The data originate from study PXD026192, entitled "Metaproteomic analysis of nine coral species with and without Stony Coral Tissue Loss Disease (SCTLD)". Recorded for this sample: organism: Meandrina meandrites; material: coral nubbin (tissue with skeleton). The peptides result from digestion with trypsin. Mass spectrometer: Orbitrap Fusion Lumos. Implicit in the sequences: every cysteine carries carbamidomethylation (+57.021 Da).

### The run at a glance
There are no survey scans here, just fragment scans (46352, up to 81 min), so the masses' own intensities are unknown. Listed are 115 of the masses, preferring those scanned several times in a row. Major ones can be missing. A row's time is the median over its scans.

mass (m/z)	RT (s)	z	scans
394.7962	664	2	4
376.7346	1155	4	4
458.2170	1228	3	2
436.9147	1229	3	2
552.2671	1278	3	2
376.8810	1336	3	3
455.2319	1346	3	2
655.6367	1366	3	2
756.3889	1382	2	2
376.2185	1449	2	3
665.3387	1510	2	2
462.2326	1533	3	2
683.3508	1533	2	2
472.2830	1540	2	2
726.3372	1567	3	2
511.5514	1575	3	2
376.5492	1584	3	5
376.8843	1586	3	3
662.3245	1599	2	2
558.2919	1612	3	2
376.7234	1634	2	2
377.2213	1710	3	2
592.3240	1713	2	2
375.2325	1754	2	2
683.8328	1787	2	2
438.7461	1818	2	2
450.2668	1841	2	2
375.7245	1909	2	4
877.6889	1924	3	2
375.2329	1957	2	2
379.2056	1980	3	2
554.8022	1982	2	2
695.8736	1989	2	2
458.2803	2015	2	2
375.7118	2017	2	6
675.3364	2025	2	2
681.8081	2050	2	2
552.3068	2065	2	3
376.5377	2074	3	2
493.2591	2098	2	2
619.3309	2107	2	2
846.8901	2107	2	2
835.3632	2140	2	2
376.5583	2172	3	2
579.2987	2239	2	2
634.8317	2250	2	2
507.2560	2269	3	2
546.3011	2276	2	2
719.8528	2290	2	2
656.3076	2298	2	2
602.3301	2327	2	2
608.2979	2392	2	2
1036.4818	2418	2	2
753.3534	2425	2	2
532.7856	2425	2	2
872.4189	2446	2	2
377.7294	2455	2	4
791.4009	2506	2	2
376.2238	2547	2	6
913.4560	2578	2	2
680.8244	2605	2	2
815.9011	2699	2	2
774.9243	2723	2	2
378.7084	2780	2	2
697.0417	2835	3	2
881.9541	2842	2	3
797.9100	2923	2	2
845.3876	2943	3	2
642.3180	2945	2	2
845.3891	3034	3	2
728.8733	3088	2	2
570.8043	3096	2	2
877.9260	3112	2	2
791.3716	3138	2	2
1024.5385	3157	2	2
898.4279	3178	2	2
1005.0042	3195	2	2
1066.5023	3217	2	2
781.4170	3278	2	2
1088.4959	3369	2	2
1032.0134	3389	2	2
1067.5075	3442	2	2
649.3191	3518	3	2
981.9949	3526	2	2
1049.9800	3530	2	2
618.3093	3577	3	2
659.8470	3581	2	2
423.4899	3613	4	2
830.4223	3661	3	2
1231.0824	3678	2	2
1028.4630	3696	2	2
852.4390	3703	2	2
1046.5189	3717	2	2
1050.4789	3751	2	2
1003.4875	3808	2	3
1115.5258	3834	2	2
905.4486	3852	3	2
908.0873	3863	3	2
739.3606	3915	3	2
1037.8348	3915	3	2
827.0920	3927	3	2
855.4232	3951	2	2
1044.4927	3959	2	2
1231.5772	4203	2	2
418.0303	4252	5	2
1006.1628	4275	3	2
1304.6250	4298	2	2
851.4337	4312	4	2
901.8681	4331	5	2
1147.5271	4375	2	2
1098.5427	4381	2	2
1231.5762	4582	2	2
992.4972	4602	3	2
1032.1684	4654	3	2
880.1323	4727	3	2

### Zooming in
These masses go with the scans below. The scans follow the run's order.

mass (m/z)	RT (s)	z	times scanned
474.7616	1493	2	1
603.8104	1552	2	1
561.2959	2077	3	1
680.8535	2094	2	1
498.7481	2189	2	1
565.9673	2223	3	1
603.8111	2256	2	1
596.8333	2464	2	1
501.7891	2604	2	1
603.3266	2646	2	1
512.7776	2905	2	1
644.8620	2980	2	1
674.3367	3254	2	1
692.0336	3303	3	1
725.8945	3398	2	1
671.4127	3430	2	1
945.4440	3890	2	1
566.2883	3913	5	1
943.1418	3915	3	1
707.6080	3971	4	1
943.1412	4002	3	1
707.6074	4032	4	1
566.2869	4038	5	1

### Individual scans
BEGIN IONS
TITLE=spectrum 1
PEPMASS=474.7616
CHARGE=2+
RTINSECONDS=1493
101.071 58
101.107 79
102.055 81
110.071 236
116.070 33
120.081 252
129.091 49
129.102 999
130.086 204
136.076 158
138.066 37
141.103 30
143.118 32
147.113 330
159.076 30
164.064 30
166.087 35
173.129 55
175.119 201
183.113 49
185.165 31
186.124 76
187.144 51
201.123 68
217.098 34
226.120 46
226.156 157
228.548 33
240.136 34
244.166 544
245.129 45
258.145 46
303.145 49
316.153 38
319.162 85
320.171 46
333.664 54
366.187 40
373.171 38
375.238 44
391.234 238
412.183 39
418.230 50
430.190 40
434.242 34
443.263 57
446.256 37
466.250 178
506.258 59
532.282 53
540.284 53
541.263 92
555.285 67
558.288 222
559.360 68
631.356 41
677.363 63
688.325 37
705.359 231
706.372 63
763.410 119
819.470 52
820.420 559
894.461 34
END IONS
Fragment annotation:
- y(1)+, 147.113
- y(2)+, 244.166
- y(3)+, 391.234
- y(4)+, 506.258
- y(7)+, 820.420
- b(2)+, 258.145
- b(4)+, 443.263
- b(5)+, 558.288
- b(6)+, 705.359
- y(1)-H2O+, 129.102
- y(1)-NH3+, 130.086
- y(2)-H2O+, 226.156
- b(2)-H2O+, 240.136
- b(5)-H2O+, 540.284
- b(5)-NH3+, 541.263
- b(6)-NH3+, 688.325
- a(1)+, 101.107
- a(6)+, 677.363
- p-NH3++, 466.250
- KG internal, 186.124
- FP internal, 245.129
- EKGD internal, 430.190
- imm(E), 102.055
- imm(F), 120.081
Candidate sequences:
1) KEKGDFPK, 0.99

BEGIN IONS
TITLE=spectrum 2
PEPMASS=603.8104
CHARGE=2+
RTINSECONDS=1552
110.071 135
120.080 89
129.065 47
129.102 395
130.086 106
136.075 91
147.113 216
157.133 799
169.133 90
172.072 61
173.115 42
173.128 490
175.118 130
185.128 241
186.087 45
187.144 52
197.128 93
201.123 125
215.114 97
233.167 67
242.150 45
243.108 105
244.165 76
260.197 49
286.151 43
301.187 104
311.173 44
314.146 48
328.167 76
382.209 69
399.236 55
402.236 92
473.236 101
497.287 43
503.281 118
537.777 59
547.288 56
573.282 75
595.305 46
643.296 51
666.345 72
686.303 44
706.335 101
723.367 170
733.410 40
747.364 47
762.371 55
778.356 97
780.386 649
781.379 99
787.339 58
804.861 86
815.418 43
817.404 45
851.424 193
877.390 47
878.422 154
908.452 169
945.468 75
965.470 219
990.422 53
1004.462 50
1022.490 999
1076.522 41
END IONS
Fragment annotation:
- y(1)+, 147.113
- y(2)+, 244.165
- y(3)+, 301.187
- y(4)+, 402.236
- y(5)+, 503.281
- y(6)+, 666.345
- y(7)+, 723.367
- y(8)+, 780.386
- y(9)+, 851.424
- y(10)+, 908.452
- y(11)+, 965.470
- y(12)+, 1022.490
- b(2)+, 185.128
- b(3)+, 242.150
- y(1)-H2O+, 129.102
- y(1)-NH3+, 130.086
- y(7)-NH3+, 706.335
- y(8)-H2O+, 762.371
- a(2)+, 157.133
- GA internal, 129.065
- GGG internal, 172.072
- GGA internal, 186.087
- GGGA internal, 243.108
- imm(Y), 136.075
Candidate sequences:
1) ALGGGAGGYTTGPK, 0.99

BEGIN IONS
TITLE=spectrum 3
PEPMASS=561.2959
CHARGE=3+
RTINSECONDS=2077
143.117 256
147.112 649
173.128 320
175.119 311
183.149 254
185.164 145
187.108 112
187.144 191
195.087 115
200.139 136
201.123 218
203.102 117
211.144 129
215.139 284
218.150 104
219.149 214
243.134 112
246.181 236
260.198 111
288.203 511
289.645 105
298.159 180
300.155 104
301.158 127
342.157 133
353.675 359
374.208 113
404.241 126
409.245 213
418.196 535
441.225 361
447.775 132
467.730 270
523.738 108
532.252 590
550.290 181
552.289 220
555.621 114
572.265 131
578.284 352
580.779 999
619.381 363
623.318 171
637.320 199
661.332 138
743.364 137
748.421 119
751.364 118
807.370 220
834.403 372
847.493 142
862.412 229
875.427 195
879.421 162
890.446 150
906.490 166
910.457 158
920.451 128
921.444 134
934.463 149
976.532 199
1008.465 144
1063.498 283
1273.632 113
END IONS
Fragment annotation:
- y(1)+, 147.112
- y(2)+, 246.181
- y(3)+, 409.245
- y(5)+, 619.381
- y(6)+, 748.421
- y(7)+, 847.493
- y(8)+, 976.532
- b(2)+, 195.087
- b(3)+, 342.157
- b(4)+, 441.225
- b(5)+, 578.284
- b(5)++, 289.645
- b(6)++, 353.675
- b(7)++, 418.196
- b(8)++, 467.730
- b(9)+, 1063.498
- b(9)++, 532.252
- b(10)++, 580.779
- b(11)+, 1273.632
- b(11)++, 637.320
- b(9)-NH3++, 523.738
- b(10)-NH3++, 572.265
- a(5)+, 550.290
- p-NH3+++, 555.621
- PI-CO internal, 183.149
- PI internal, 211.144
- PIY internal, 374.208
Candidate sequences:
1) HGFVHQEVEPIYVK, 0.99

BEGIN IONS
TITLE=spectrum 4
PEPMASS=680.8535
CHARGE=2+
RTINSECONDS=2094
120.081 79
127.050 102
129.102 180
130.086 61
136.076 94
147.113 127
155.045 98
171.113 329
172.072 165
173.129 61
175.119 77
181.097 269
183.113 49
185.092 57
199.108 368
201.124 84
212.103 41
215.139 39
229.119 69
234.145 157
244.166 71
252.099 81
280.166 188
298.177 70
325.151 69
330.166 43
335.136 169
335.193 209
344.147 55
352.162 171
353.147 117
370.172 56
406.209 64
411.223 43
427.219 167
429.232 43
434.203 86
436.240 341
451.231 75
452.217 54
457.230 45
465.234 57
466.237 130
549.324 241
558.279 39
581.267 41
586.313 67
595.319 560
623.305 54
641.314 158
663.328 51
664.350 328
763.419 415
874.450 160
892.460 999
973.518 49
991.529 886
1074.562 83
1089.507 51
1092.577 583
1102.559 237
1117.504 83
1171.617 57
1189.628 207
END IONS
Fragment annotation: no ion series assigned
Candidate sequences: unidentified

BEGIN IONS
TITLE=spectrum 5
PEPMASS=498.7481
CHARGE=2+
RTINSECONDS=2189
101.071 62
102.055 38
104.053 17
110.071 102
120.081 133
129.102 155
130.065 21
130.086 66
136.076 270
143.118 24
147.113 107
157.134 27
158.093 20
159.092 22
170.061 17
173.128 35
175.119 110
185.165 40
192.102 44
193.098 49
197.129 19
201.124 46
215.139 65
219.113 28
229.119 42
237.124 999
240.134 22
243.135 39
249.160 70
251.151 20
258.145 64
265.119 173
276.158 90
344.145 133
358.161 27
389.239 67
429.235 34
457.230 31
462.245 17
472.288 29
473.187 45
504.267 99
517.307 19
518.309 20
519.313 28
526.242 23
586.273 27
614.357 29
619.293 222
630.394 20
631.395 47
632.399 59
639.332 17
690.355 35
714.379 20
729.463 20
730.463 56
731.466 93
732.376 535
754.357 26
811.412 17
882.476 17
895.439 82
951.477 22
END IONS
Fragment annotation:
- y(1)+, 147.113
- y(2)+, 276.158
- y(3)+, 389.239
- y(4)+, 504.267
- y(5)+, 619.293
- y(6)+, 732.376
- y(7)+, 895.439
- b(2)+, 265.119
- y(1)-H2O+, 129.102
- y(1)-NH3+, 130.086
- y(2)-H2O+, 258.145
- a(2)+, 237.124
- ID-CO internal, 201.124
- LE-CO internal, 215.139
- ID internal, 229.119
- LE internal, 243.135
- IDD internal, 344.145
- DLE internal, 358.161
- IDDL internal, 457.230
- DDLE internal, 473.187
- imm(E), 102.055
- imm(Y), 136.076
Candidate sequences:
1) TYIDDLEK, 0.99

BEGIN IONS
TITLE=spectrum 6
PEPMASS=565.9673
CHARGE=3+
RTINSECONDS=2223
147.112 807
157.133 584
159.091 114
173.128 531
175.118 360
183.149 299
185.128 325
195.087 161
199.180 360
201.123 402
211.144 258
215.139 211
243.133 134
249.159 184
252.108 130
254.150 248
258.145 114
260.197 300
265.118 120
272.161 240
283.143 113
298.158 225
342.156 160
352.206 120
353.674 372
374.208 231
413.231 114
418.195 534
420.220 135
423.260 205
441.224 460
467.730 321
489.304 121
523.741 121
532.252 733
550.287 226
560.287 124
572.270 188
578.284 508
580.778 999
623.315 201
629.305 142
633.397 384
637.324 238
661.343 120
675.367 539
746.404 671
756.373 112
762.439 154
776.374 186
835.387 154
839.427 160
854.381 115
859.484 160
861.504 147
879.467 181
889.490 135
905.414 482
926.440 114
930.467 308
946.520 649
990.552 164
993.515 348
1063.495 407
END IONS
Fragment annotation: no ion series assigned
Candidate sequences: no confident match

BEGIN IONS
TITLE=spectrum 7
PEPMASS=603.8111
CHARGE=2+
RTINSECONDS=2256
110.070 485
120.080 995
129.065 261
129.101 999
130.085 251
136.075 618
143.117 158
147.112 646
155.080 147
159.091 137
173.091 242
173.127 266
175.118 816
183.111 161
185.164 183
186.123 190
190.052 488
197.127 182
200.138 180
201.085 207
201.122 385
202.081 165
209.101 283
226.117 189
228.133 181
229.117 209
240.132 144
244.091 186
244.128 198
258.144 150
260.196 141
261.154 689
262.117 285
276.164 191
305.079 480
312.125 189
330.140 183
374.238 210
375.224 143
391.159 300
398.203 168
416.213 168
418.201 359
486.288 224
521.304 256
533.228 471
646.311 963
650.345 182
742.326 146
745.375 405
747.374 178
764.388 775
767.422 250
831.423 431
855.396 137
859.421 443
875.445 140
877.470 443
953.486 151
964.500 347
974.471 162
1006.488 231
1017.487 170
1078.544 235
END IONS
Fragment annotation:
- y(1)+, 147.112
- y(2)+, 261.154
- y(3)+, 374.238
- y(4)+, 521.304
- y(5)+, 650.345
- y(6)+, 764.388
- y(7)+, 877.470
- y(8)+, 964.500
- y(9)+, 1078.544
- b(2)+, 129.065
- b(4)+, 330.140
- y(1)-H2O+, 129.101
- y(1)-NH3+, 130.085
- y(2)-NH3+, 244.128
- b(4)-H2O+, 312.125
- NEF internal, 391.159
- imm(F), 120.080
Candidate sequences:
1) GANSLNEFINK, 0.99
Likely also present: EAFNVIDQDR, charge 2, m/z 603.79; its peaks: y(1)+ 175.118, b(2)+ 201.085, y(3)+ 418.201, y(4)+ 533.228, y(5)+ 646.311, y(6)+ 745.375, y(7)+ 859.421, y(8)+ 1006.488

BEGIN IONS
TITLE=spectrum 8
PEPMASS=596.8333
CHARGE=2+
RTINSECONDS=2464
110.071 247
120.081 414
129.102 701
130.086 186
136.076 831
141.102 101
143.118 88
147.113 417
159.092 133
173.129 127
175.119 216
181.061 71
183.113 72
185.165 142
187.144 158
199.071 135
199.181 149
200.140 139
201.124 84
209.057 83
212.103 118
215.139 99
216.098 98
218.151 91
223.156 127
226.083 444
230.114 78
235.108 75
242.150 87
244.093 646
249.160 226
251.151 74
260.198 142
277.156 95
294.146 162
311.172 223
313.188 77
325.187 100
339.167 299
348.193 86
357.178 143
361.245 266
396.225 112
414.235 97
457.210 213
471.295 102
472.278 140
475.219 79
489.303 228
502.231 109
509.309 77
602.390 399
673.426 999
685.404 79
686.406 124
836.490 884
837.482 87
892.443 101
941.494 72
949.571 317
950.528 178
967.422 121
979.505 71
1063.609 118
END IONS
Fragment annotation:
- y(1)+, 147.113
- y(2)+, 260.198
- y(3)+, 361.245
- y(4)+, 489.303
- y(5)+, 602.390
- y(6)+, 673.426
- y(7)+, 836.490
- y(8)+, 949.571
- y(9)+, 1063.609
- b(2)+, 244.093
- b(3)+, 357.178
- y(1)-H2O+, 129.102
- y(1)-NH3+, 130.086
- y(4)-H2O+, 471.295
- y(4)-NH3+, 472.278
- b(2)-H2O+, 226.083
- b(3)-H2O+, 339.167
- b(4)-H2O+, 502.231
- a(2)+, 216.098
- TL-CO internal, 187.144
- QT-H2O internal, 212.103
- TL internal, 215.139
- QT internal, 230.114
- YA internal, 235.108
- IQ internal, 242.150
- LY-CO internal, 249.160
- LY internal, 277.156
- AIQ internal, 313.188
- LYA internal, 348.193
- AIQT internal, 414.235
- imm(Y), 136.076
Candidate sequences:
1) ENLYAIQTLK, 0.99

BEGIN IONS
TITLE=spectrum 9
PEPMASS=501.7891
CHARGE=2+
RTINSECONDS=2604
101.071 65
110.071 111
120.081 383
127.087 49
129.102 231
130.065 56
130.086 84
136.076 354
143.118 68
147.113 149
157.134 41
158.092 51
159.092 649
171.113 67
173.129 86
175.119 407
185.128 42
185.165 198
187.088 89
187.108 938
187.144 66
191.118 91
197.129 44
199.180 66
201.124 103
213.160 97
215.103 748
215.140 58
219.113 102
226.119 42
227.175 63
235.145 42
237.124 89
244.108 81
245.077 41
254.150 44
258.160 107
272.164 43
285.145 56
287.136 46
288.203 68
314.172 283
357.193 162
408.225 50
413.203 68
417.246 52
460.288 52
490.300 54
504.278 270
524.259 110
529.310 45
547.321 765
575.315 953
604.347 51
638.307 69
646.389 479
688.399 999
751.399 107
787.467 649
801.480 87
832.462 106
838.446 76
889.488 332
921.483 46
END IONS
Fragment annotation:
- y(1)+, 175.119
- y(4)+, 490.300
- y(5)+, 547.321
- y(6)+, 646.389
- y(7)+, 832.462
- y(8)+, 889.488
- b(2)+, 171.113
- b(3)+, 357.193
- y(1)-NH3+, 158.092
- y(5)-H2O+, 529.310
- y(7)-NH3++, 408.225
- a(2)+, 143.118
- imm(W), 159.092
Candidate sequences:
1) LGWVGTLTR, 0.95
Likely also present: DVVLASLER, charge 2, m/z 501.29; its peaks: b(2)+ 215.103, b(3)+ 314.172, y(3)+ 417.246, y(4)+ 504.278, y(5)+ 575.315, y(6)+ 688.399, y(7)+ 787.467

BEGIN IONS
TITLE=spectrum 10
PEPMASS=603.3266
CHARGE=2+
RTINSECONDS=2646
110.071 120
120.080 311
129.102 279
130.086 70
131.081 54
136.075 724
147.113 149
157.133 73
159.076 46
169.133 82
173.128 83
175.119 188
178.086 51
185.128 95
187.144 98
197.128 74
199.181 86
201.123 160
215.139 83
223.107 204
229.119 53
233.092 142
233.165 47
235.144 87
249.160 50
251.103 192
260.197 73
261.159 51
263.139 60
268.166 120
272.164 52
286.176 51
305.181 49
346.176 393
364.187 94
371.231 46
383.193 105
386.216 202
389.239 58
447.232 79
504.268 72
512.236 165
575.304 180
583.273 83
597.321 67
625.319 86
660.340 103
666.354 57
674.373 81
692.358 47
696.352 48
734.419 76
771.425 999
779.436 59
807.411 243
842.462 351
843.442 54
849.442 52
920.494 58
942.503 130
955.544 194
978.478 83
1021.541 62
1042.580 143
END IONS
Fragment annotation:
- y(1)+, 147.113
- y(2)+, 260.197
- y(3)+, 389.239
- y(4)+, 504.268
- y(5)+, 575.304
- y(6)+, 674.373
- y(7)+, 771.425
- y(7)++, 386.216
- y(8)+, 842.462
- y(9)+, 955.544
- y(10)+, 1042.580
- b(2)+, 251.103
- b(3)+, 364.187
- y(1)-H2O+, 129.102
- y(1)-NH3+, 130.086
- y(3)-H2O+, 371.231
- b(2)-H2O+, 233.092
- b(3)-H2O+, 346.176
- a(2)+, 223.107
- LA-CO internal, 157.133
- PV-CO internal, 169.133
- SL-CO internal, 173.128
- LA internal, 185.128
- PV internal, 197.128
- SL internal, 201.123
- APV internal, 268.166
- PVAD internal, 383.193
- PVADE internal, 512.236
- PVADEL internal, 625.319
- imm(Y), 136.075
Candidate sequences:
1) YSLAPVADELK, 0.99

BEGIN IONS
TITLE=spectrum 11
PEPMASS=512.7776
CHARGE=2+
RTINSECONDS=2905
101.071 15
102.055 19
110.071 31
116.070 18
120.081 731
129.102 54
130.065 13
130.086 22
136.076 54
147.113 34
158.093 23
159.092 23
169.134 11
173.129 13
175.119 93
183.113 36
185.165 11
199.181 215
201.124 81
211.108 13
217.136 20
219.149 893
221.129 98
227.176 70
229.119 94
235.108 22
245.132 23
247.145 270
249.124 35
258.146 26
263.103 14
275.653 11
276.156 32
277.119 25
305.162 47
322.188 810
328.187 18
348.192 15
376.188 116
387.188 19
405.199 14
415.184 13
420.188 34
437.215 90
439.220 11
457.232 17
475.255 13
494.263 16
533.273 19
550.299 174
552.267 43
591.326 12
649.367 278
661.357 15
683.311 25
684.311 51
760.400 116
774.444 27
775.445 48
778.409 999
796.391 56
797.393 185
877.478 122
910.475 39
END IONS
Fragment annotation:
- y(1)+, 175.119
- y(2)+, 322.188
- y(3)+, 437.215
- y(4)+, 550.299
- y(4)++, 275.653
- y(5)+, 649.367
- y(6)+, 778.409
- y(7)+, 877.478
- b(2)+, 247.145
- b(3)+, 376.188
- b(4)+, 475.255
- y(1)-NH3+, 158.093
- y(2)-NH3+, 305.162
- y(3)-NH3+, 420.188
- y(4)-NH3+, 533.273
- y(6)-H2O+, 760.400
- a(2)+, 219.149
- a(3)+, 348.192
- VE-CO internal, 201.124
- VE-H2O internal, 211.108
- VE internal, 229.119
- DF-CO internal, 235.108
- DF internal, 263.103
- VEV internal, 328.187
- EVID internal, 457.232
- imm(E), 102.055
- imm(F), 120.081
Candidate sequences:
1) FVEVIDFR, 0.99

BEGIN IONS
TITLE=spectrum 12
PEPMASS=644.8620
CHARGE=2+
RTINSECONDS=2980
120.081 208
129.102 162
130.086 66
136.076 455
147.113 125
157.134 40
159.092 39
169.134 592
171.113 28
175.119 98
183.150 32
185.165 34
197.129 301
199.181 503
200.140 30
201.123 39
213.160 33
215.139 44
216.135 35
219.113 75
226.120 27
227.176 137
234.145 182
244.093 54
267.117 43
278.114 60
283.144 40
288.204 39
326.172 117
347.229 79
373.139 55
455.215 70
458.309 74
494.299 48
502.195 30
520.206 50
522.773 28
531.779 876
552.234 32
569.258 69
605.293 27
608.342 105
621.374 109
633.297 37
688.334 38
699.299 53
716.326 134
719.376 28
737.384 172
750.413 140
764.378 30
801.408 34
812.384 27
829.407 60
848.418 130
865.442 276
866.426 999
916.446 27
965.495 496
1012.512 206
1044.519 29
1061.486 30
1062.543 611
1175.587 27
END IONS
Fragment annotation:
- y(1)+, 147.113
- y(2)+, 234.145
- y(3)+, 347.229
- y(4)+, 494.299
- y(5)+, 608.342
- y(6)+, 737.384
- y(7)+, 866.426
- y(8)+, 965.495
- y(9)+, 1062.543
- y(9)++, 531.779
- b(2)+, 227.176
- y(1)-H2O+, 129.102
- y(1)-NH3+, 130.086
- y(2)-H2O+, 216.135
- y(6)-H2O+, 719.376
- y(7)-H2O+, 848.418
- y(9)-H2O++, 522.773
- a(2)+, 199.181
- PV-CO internal, 169.134
- PV internal, 197.129
- LS internal, 201.123
- EN internal, 244.093
- PVE internal, 326.172
- EEN internal, 373.139
- PVEE internal, 455.215
- EENF internal, 520.206
- PVEEN internal, 569.258
- PVEENF internal, 716.326
- imm(F), 120.081
Candidate sequences:
1) LLPVEENFLSK, 0.99
Likely also present: GGYFDEYGIIR, charge 2, m/z 645.31; its peaks: y(1)+ 175.119, b(3)+ 278.114, y(2)+ 288.204, y(4)+ 458.309, y(5)+ 621.374, y(6)+ 750.413, y(7)+ 865.442, y(8)+ 1012.512

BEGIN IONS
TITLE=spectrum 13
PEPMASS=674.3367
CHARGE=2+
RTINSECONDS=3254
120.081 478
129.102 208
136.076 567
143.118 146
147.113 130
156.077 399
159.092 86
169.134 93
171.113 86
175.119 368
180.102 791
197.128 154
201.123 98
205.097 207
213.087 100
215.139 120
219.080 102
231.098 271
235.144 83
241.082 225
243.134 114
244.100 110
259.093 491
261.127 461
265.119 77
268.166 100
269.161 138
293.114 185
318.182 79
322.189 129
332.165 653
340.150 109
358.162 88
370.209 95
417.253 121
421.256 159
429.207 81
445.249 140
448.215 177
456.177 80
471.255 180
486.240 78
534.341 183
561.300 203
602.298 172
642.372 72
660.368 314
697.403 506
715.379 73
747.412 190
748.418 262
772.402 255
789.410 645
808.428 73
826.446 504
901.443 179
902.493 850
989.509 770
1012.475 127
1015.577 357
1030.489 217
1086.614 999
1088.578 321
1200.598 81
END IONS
Fragment annotation:
- y(1)+, 156.077
- y(2)+, 269.161
- y(3)+, 370.209
- y(4)+, 471.255
- y(5)+, 602.298
- y(6)+, 715.379
- y(7)+, 772.402
- y(8)+, 901.443
- y(9)+, 1030.489
- y(11)+, 1200.598
- b(2)+, 205.097
- b(3)+, 318.182
- y(9)-H2O+, 1012.475
- imm(F), 120.081
Candidate sequences:
1) FGIEEGLMTTIH, 0.99

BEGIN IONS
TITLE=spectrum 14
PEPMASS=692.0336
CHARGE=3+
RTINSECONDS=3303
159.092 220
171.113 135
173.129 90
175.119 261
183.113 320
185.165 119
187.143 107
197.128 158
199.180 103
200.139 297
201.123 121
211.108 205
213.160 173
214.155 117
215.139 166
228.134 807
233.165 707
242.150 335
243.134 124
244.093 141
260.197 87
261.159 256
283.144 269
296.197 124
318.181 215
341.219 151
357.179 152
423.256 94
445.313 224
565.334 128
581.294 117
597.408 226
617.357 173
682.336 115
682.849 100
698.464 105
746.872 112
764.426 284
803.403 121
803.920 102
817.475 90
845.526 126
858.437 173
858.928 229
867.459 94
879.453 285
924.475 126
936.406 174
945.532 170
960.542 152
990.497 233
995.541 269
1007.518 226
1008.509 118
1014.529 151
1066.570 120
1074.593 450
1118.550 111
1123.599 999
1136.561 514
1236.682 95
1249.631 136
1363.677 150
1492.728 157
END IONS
Fragment annotation:
- y(8)+, 1007.518
- y(9)+, 1136.561
- y(10)+, 1249.631
- y(11)+, 1363.677
- y(11)++, 682.336
- y(12)+, 1492.728
- y(12)++, 746.872
- y(13)++, 803.403
- b(2)+, 228.134
- b(3)+, 341.219
- y(8)-NH3+, 990.497
- y(9)-H2O+, 1118.550
- y(14)-H2O++, 858.437
- y(14)-NH3++, 858.928
- b(2)-NH3+, 211.108
- b(5)-NH3+, 565.334
- a(2)+, 200.139
- LEN internal, 357.179
Candidate sequences:
1) VQIQLENLESSVRDRCK, 0.90

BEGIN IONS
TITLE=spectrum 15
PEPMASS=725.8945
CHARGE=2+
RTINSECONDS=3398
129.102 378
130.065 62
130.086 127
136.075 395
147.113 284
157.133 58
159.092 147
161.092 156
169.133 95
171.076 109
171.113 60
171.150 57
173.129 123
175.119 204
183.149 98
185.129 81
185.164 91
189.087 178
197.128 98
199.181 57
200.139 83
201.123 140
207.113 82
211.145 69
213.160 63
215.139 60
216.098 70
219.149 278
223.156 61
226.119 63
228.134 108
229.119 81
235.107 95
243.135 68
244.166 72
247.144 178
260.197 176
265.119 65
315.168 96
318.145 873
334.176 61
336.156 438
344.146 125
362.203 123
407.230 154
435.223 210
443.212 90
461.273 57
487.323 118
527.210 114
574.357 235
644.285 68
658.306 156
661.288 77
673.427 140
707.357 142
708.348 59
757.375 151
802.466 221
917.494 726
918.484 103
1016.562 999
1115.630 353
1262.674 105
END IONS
Fragment annotation:
- y(1)+, 147.113
- y(2)+, 260.197
- y(4)+, 487.323
- y(5)+, 574.357
- y(6)+, 673.427
- y(7)+, 802.466
- y(8)+, 917.494
- y(9)+, 1016.562
- y(10)+, 1115.630
- b(2)+, 189.087
- b(3)+, 336.156
- b(4)+, 435.223
- y(1)-H2O+, 129.102
- y(1)-NH3+, 130.086
- b(2)-H2O+, 171.076
- b(3)-H2O+, 318.145
- a(2)+, 161.092
- a(4)+, 407.230
- NI-CO internal, 200.139
- EV-CO internal, 201.123
- SF-CO internal, 207.113
- FV-CO internal, 219.149
- NI internal, 228.134
- EV internal, 229.119
- SF internal, 235.107
- FV internal, 247.144
- SNI internal, 315.168
- SFV internal, 334.176
- VDE internal, 344.146
- VVDE internal, 443.212
Candidate sequences:
1) TSFVVDEVSNIIK, 0.99

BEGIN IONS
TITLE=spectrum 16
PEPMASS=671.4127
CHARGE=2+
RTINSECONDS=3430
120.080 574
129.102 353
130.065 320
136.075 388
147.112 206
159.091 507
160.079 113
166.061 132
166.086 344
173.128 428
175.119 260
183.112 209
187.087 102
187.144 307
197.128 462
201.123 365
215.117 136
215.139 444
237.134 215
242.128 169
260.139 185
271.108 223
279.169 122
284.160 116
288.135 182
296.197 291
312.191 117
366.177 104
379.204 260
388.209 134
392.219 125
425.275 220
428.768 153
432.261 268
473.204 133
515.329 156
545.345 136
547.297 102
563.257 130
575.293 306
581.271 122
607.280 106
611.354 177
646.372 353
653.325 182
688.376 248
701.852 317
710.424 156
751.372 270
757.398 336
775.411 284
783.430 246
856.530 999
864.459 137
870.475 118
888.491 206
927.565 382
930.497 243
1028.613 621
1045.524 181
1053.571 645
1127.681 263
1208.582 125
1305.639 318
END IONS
Fragment annotation:
- y(1)+, 147.112
- y(3)+, 432.261
- y(4)+, 545.345
- y(7)+, 856.530
- y(7)++, 428.768
- y(8)+, 927.565
- y(9)+, 1028.613
- y(10)+, 1127.681
- b(2)+, 215.139
- y(1)-H2O+, 129.102
- b(2)-H2O+, 197.128
- b(3)-H2O+, 296.197
- a(2)+, 187.144
- PTL internal, 312.191
- PTLL internal, 425.275
- PTLLW internal, 611.354
- PTLLWV internal, 710.424
- imm(W), 159.091
Candidate sequences:
1) LTVTAPTLLWVK, 0.99

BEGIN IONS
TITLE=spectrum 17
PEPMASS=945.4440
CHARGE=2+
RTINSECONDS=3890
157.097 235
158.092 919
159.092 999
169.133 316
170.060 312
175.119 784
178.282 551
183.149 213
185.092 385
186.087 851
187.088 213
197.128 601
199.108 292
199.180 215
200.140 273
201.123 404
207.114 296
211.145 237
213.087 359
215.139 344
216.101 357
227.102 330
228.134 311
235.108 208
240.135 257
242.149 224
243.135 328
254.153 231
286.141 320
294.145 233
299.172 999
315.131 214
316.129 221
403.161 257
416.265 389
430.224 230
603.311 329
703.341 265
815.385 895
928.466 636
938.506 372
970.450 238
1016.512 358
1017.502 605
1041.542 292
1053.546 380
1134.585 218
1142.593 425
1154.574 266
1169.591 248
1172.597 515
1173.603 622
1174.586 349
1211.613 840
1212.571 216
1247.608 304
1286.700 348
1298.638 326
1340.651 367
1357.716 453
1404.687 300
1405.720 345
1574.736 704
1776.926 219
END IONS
Fragment annotation:
- y(1)+, 175.119
- y(7)+, 938.506
- y(8)+, 1053.546
- y(9)+, 1154.574
- y(10)+, 1211.613
- y(11)+, 1340.651
- y(13)+, 1574.736
- b(2)+, 316.129
- b(3)+, 403.161
- y(1)-NH3+, 158.092
- imm(W), 159.092
Candidate sequences:
1) WESFQ(deam)GTDVQLEFFR, 0.90

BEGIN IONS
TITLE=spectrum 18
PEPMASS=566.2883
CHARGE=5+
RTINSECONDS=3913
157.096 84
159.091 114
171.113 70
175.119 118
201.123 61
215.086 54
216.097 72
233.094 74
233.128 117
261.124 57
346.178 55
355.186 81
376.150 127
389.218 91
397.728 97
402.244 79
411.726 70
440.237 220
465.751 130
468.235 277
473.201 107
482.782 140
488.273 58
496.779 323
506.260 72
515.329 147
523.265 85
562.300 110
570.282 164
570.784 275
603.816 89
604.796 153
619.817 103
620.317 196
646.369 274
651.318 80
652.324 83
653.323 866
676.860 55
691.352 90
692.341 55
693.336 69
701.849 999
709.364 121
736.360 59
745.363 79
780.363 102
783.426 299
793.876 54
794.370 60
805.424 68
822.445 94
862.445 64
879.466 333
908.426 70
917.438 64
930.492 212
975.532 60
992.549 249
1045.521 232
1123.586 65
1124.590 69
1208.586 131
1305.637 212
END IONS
Fragment annotation:
- y(1)+, 175.119
- y(3)+, 402.244
- y(4)+, 515.329
- y(5)+, 646.369
- y(6)+, 783.426
- y(7)+, 930.492
- y(7)++, 465.751
- y(8)+, 1045.521
- y(8)++, 523.265
- y(9)+, 1208.586
- y(9)++, 604.796
- y(10)+, 1305.637
- y(10)++, 653.323
- y(11)++, 701.849
- y(11)+++, 468.235
- y(12)++, 745.363
- b(9)+, 992.549
- b(9)++, 496.779
- b(10)+, 1123.586
- b(10)++, 562.300
- y(11)-NH3++, 693.336
- y(12)-H2O++, 736.360
- y(13)-NH3++, 793.876
- b(9)-NH3+, 975.532
- b(11)-H2O++, 603.816
- GV internal, 157.096
- IG internal, 171.113
- MT-H2O internal, 215.086
- NT internal, 216.097
- MT internal, 233.094
- PY-CO internal, 233.128
- PY internal, 261.124
- PYD internal, 376.150
- PPYD internal, 473.201
- b(10)+ M+1, 1124.590
Candidate sequences:
1) KLHENTIGVMTNSPPYDFHMLNLR, 0.99

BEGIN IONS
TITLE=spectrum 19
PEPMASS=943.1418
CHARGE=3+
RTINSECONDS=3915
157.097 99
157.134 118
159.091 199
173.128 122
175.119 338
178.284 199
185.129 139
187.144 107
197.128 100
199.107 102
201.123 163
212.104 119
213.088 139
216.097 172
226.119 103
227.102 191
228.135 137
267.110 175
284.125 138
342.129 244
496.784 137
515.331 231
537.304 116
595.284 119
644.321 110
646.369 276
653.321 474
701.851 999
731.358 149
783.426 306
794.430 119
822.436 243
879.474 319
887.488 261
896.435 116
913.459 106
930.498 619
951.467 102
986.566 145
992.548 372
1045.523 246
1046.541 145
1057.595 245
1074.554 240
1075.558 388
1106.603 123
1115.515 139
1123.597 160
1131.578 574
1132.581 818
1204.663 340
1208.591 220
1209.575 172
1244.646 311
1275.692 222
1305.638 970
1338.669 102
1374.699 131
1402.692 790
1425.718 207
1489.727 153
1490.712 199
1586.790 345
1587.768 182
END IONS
The same neutral mass as scan 18, in a different charge state and at about the same time. The peaks in common include scan 18's y(5)+, y(6)+, y(7)+, y(8)+, y(9)+, y(10)+, y(10)++ and y(11)++.
Fragment annotation:
- y(1)+, 175.119
- y(4)+, 515.331
- y(5)+, 646.369
- y(6)+, 783.426
- y(7)+, 930.498
- y(8)+, 1045.523
- y(9)+, 1208.591
- y(10)+, 1305.638
- y(10)++, 653.321
- y(11)+, 1402.692
- y(11)++, 701.851
- y(12)+, 1489.727
- b(9)+, 992.548
- b(9)++, 496.784
- b(10)+, 1123.597
- b(12)+, 1338.669
- b(13)+, 1425.718
- y(7)-NH3+, 913.459
- y(10)-H2O++, 644.321
- GV internal, 157.097
- NT internal, 216.097
- LN internal, 228.135
- HE internal, 267.110
Candidate sequences:
1) KLHENTIGVMTNSPPYDFHMLNLR, 0.99

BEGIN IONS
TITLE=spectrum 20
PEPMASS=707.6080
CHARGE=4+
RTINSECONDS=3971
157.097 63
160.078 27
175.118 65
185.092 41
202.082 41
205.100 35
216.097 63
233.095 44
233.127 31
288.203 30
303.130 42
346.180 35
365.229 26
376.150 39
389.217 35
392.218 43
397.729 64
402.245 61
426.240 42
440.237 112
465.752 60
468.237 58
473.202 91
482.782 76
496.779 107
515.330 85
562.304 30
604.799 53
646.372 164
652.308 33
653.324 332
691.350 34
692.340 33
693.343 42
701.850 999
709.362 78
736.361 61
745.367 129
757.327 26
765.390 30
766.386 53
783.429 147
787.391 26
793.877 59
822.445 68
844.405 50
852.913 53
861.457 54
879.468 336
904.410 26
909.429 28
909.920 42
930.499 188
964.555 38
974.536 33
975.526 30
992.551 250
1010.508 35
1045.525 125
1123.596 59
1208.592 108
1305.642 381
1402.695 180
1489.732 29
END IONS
Same neutral mass as scan 19, in a different charge state. Shared peaks include that scan's y(7)+, y(8)+, y(9)+, y(10)+, y(10)++, y(11)+, y(11)++ and y(12)+.
Fragment annotation:
- y(1)+, 175.118
- y(2)+, 288.203
- y(3)+, 402.245
- y(4)+, 515.330
- y(5)+, 646.372
- y(6)+, 783.429
- y(6)++, 392.218
- y(7)+, 930.499
- y(7)++, 465.752
- y(8)+, 1045.525
- y(9)+, 1208.592
- y(9)++, 604.799
- y(10)+, 1305.642
- y(10)++, 653.324
- y(11)+, 1402.695
- y(11)++, 701.850
- y(11)+++, 468.237
- y(12)+, 1489.732
- y(12)++, 745.367
- y(14)++, 852.913
- b(9)+, 992.551
- b(9)++, 496.779
- b(10)+, 1123.596
- b(10)++, 562.304
- y(11)-NH3++, 693.343
- y(12)-H2O++, 736.361
- y(13)-NH3++, 793.877
- y(14)-NH3++, 844.405
- y(15)-H2O++, 909.429
- y(15)-NH3++, 909.920
- b(9)-H2O+, 974.536
- b(9)-NH3+, 975.526
- a(9)+, 964.555
- GV internal, 157.097
- SP internal, 185.092
- NS internal, 202.082
- MT-CO internal, 205.100
- NT internal, 216.097
- MT internal, 233.095
- TNS internal, 303.130
- PYD internal, 376.150
- PPYD internal, 473.202
- PPYDFH internal, 757.327
Candidate sequences:
1) KLHENTIGVMTNSPPYDFHMLNLR, 0.99

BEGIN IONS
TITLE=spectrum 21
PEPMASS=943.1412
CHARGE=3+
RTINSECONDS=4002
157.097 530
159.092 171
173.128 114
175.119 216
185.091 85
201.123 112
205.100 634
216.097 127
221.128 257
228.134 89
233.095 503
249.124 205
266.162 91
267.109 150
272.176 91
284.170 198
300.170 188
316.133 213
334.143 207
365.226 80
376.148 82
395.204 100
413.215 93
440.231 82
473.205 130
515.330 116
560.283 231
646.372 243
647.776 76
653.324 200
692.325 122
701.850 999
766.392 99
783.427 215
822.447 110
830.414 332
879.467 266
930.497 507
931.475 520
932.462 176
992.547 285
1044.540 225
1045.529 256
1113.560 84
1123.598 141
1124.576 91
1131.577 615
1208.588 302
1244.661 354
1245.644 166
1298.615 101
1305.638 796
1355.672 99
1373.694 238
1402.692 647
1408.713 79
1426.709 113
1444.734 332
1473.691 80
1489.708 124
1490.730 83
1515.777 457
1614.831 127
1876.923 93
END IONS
The same neutral mass as scan 20, in a different charge state. Shared peaks include scan 20's y(6)+, y(7)+, y(8)+, y(9)+, y(10)+, y(10)++, y(11)+ and y(11)++.
Fragment annotation:
- y(1)+, 175.119
- y(4)+, 515.330
- y(5)+, 646.372
- y(6)+, 783.427
- y(7)+, 930.497
- y(8)+, 1045.529
- y(9)+, 1208.588
- y(10)+, 1305.638
- y(10)++, 653.324
- y(11)+, 1402.692
- y(11)++, 701.850
- b(9)+, 992.547
- b(10)+, 1123.598
- PYD internal, 376.148
- PPYD internal, 473.205
Candidate sequences:
1) KLHENTIGVMTNSPPYDFHMLNLR, 0.99

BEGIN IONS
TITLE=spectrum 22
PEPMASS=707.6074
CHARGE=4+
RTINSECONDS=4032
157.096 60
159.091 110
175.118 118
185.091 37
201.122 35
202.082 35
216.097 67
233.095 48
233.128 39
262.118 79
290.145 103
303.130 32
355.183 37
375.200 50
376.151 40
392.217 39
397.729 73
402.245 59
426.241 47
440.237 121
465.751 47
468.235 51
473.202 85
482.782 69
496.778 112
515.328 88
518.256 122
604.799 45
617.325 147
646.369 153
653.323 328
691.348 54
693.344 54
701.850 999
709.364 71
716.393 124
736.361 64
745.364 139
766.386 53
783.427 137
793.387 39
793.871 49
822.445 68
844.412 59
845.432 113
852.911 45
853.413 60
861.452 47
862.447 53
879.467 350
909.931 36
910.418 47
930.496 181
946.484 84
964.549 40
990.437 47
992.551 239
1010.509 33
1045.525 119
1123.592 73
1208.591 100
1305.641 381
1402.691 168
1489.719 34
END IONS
The same neutral mass as scan 21, at another charge. The peaks in common include that scan's y(6)+, y(7)+, y(8)+, y(9)+, y(10)+, y(10)++, y(11)+ and y(11)++.
Fragment annotation:
- y(1)+, 175.118
- y(3)+, 402.245
- y(4)+, 515.328
- y(5)+, 646.369
- y(6)+, 783.427
- y(6)++, 392.217
- y(7)+, 930.496
- y(7)++, 465.751
- y(8)+, 1045.525
- y(9)+, 1208.591
- y(9)++, 604.799
- y(10)+, 1305.641
- y(10)++, 653.323
- y(11)+, 1402.691
- y(11)++, 701.850
- y(11)+++, 468.235
- y(12)+, 1489.719
- y(12)++, 745.364
- y(14)++, 852.911
- b(9)+, 992.551
- b(9)++, 496.778
- b(10)+, 1123.592
- b(10)+++, 375.200
- y(12)-H2O++, 736.361
- y(13)-H2O++, 793.387
- y(13)-NH3++, 793.871
- a(9)+, 964.549
- GV internal, 157.096
- SP internal, 185.091
- NS internal, 202.082
- NT internal, 216.097
- MT internal, 233.095
- TNS internal, 303.130
- PYD internal, 376.151
- PPYD internal, 473.202
- y(14)++ M+1, 853.413
Candidate sequences:
1) KLHENTIGVMTNSPPYDFHMLNLR, 0.99

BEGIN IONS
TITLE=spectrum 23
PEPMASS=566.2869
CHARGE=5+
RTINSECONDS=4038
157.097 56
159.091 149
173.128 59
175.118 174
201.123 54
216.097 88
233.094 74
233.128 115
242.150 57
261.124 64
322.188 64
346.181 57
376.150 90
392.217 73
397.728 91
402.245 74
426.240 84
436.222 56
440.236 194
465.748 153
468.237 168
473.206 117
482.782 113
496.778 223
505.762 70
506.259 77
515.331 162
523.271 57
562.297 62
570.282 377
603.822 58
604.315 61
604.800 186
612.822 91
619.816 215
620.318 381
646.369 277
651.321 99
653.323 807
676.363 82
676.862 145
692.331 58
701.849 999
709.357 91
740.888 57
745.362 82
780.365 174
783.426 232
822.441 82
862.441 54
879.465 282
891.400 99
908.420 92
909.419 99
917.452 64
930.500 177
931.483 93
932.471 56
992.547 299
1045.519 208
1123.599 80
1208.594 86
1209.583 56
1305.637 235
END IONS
Same neutral mass as scan 22, in a different charge state and at about the same time. Shared peaks include scan 22's y(8)+, y(9)+, y(9)++, y(10)+, y(10)++, y(11)++, y(11)+++ and y(12)++.
Fragment annotation:
- y(1)+, 175.118
- y(3)+, 402.245
- y(4)+, 515.331
- y(5)+, 646.369
- y(6)+, 783.426
- y(6)++, 392.217
- y(7)+, 930.500
- y(7)++, 465.748
- y(8)+, 1045.519
- y(8)++, 523.271
- y(9)+, 1208.594
- y(9)++, 604.800
- y(10)+, 1305.637
- y(10)++, 653.323
- y(11)++, 701.849
- y(11)+++, 468.237
- y(12)++, 745.362
- b(9)+, 992.547
- b(9)++, 496.778
- b(10)+, 1123.599
- b(10)++, 562.297
- b(11)++, 612.822
- y(15)-H2O++, 909.419
- b(5)-H2O+, 604.315
- b(11)-H2O++, 603.822
- GV internal, 157.097
- NT internal, 216.097
- MT internal, 233.094
- PY-CO internal, 233.128
- PY internal, 261.124
- PYD internal, 376.150
Candidate sequences:
1) KLHENTIGVMTNSPPYDFHMLNLR, 0.99

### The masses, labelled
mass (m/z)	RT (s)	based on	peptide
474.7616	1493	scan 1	KEKGDFPK
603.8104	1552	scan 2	ALGGGAGGYTTGPK
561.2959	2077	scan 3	HGFVHQEVEPIYVK
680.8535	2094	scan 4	unassigned
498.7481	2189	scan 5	TYIDDLEK
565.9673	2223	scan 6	unassigned
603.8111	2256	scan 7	GANSLNEFINK
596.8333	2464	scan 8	ENLYAIQTLK
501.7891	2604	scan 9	LGWVGTLTR
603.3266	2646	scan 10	YSLAPVADELK
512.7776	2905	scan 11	FVEVIDFR
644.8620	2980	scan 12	LLPVEENFLSK
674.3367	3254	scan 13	FGIEEGLMTTIH
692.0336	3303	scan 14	VQIQLENLESSVRDRCK
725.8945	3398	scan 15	TSFVVDEVSNIIK
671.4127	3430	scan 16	LTVTAPTLLWVK
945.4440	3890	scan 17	WESFQ(deam)GTDVQLEFFR
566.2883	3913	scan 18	KLHENTIGVMTNSPPYDFHMLNLR
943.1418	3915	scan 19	KLHENTIGVMTNSPPYDFHMLNLR
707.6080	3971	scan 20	KLHENTIGVMTNSPPYDFHMLNLR
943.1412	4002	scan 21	KLHENTIGVMTNSPPYDFHMLNLR
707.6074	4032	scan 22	KLHENTIGVMTNSPPYDFHMLNLR
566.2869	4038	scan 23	KLHENTIGVMTNSPPYDFHMLNLR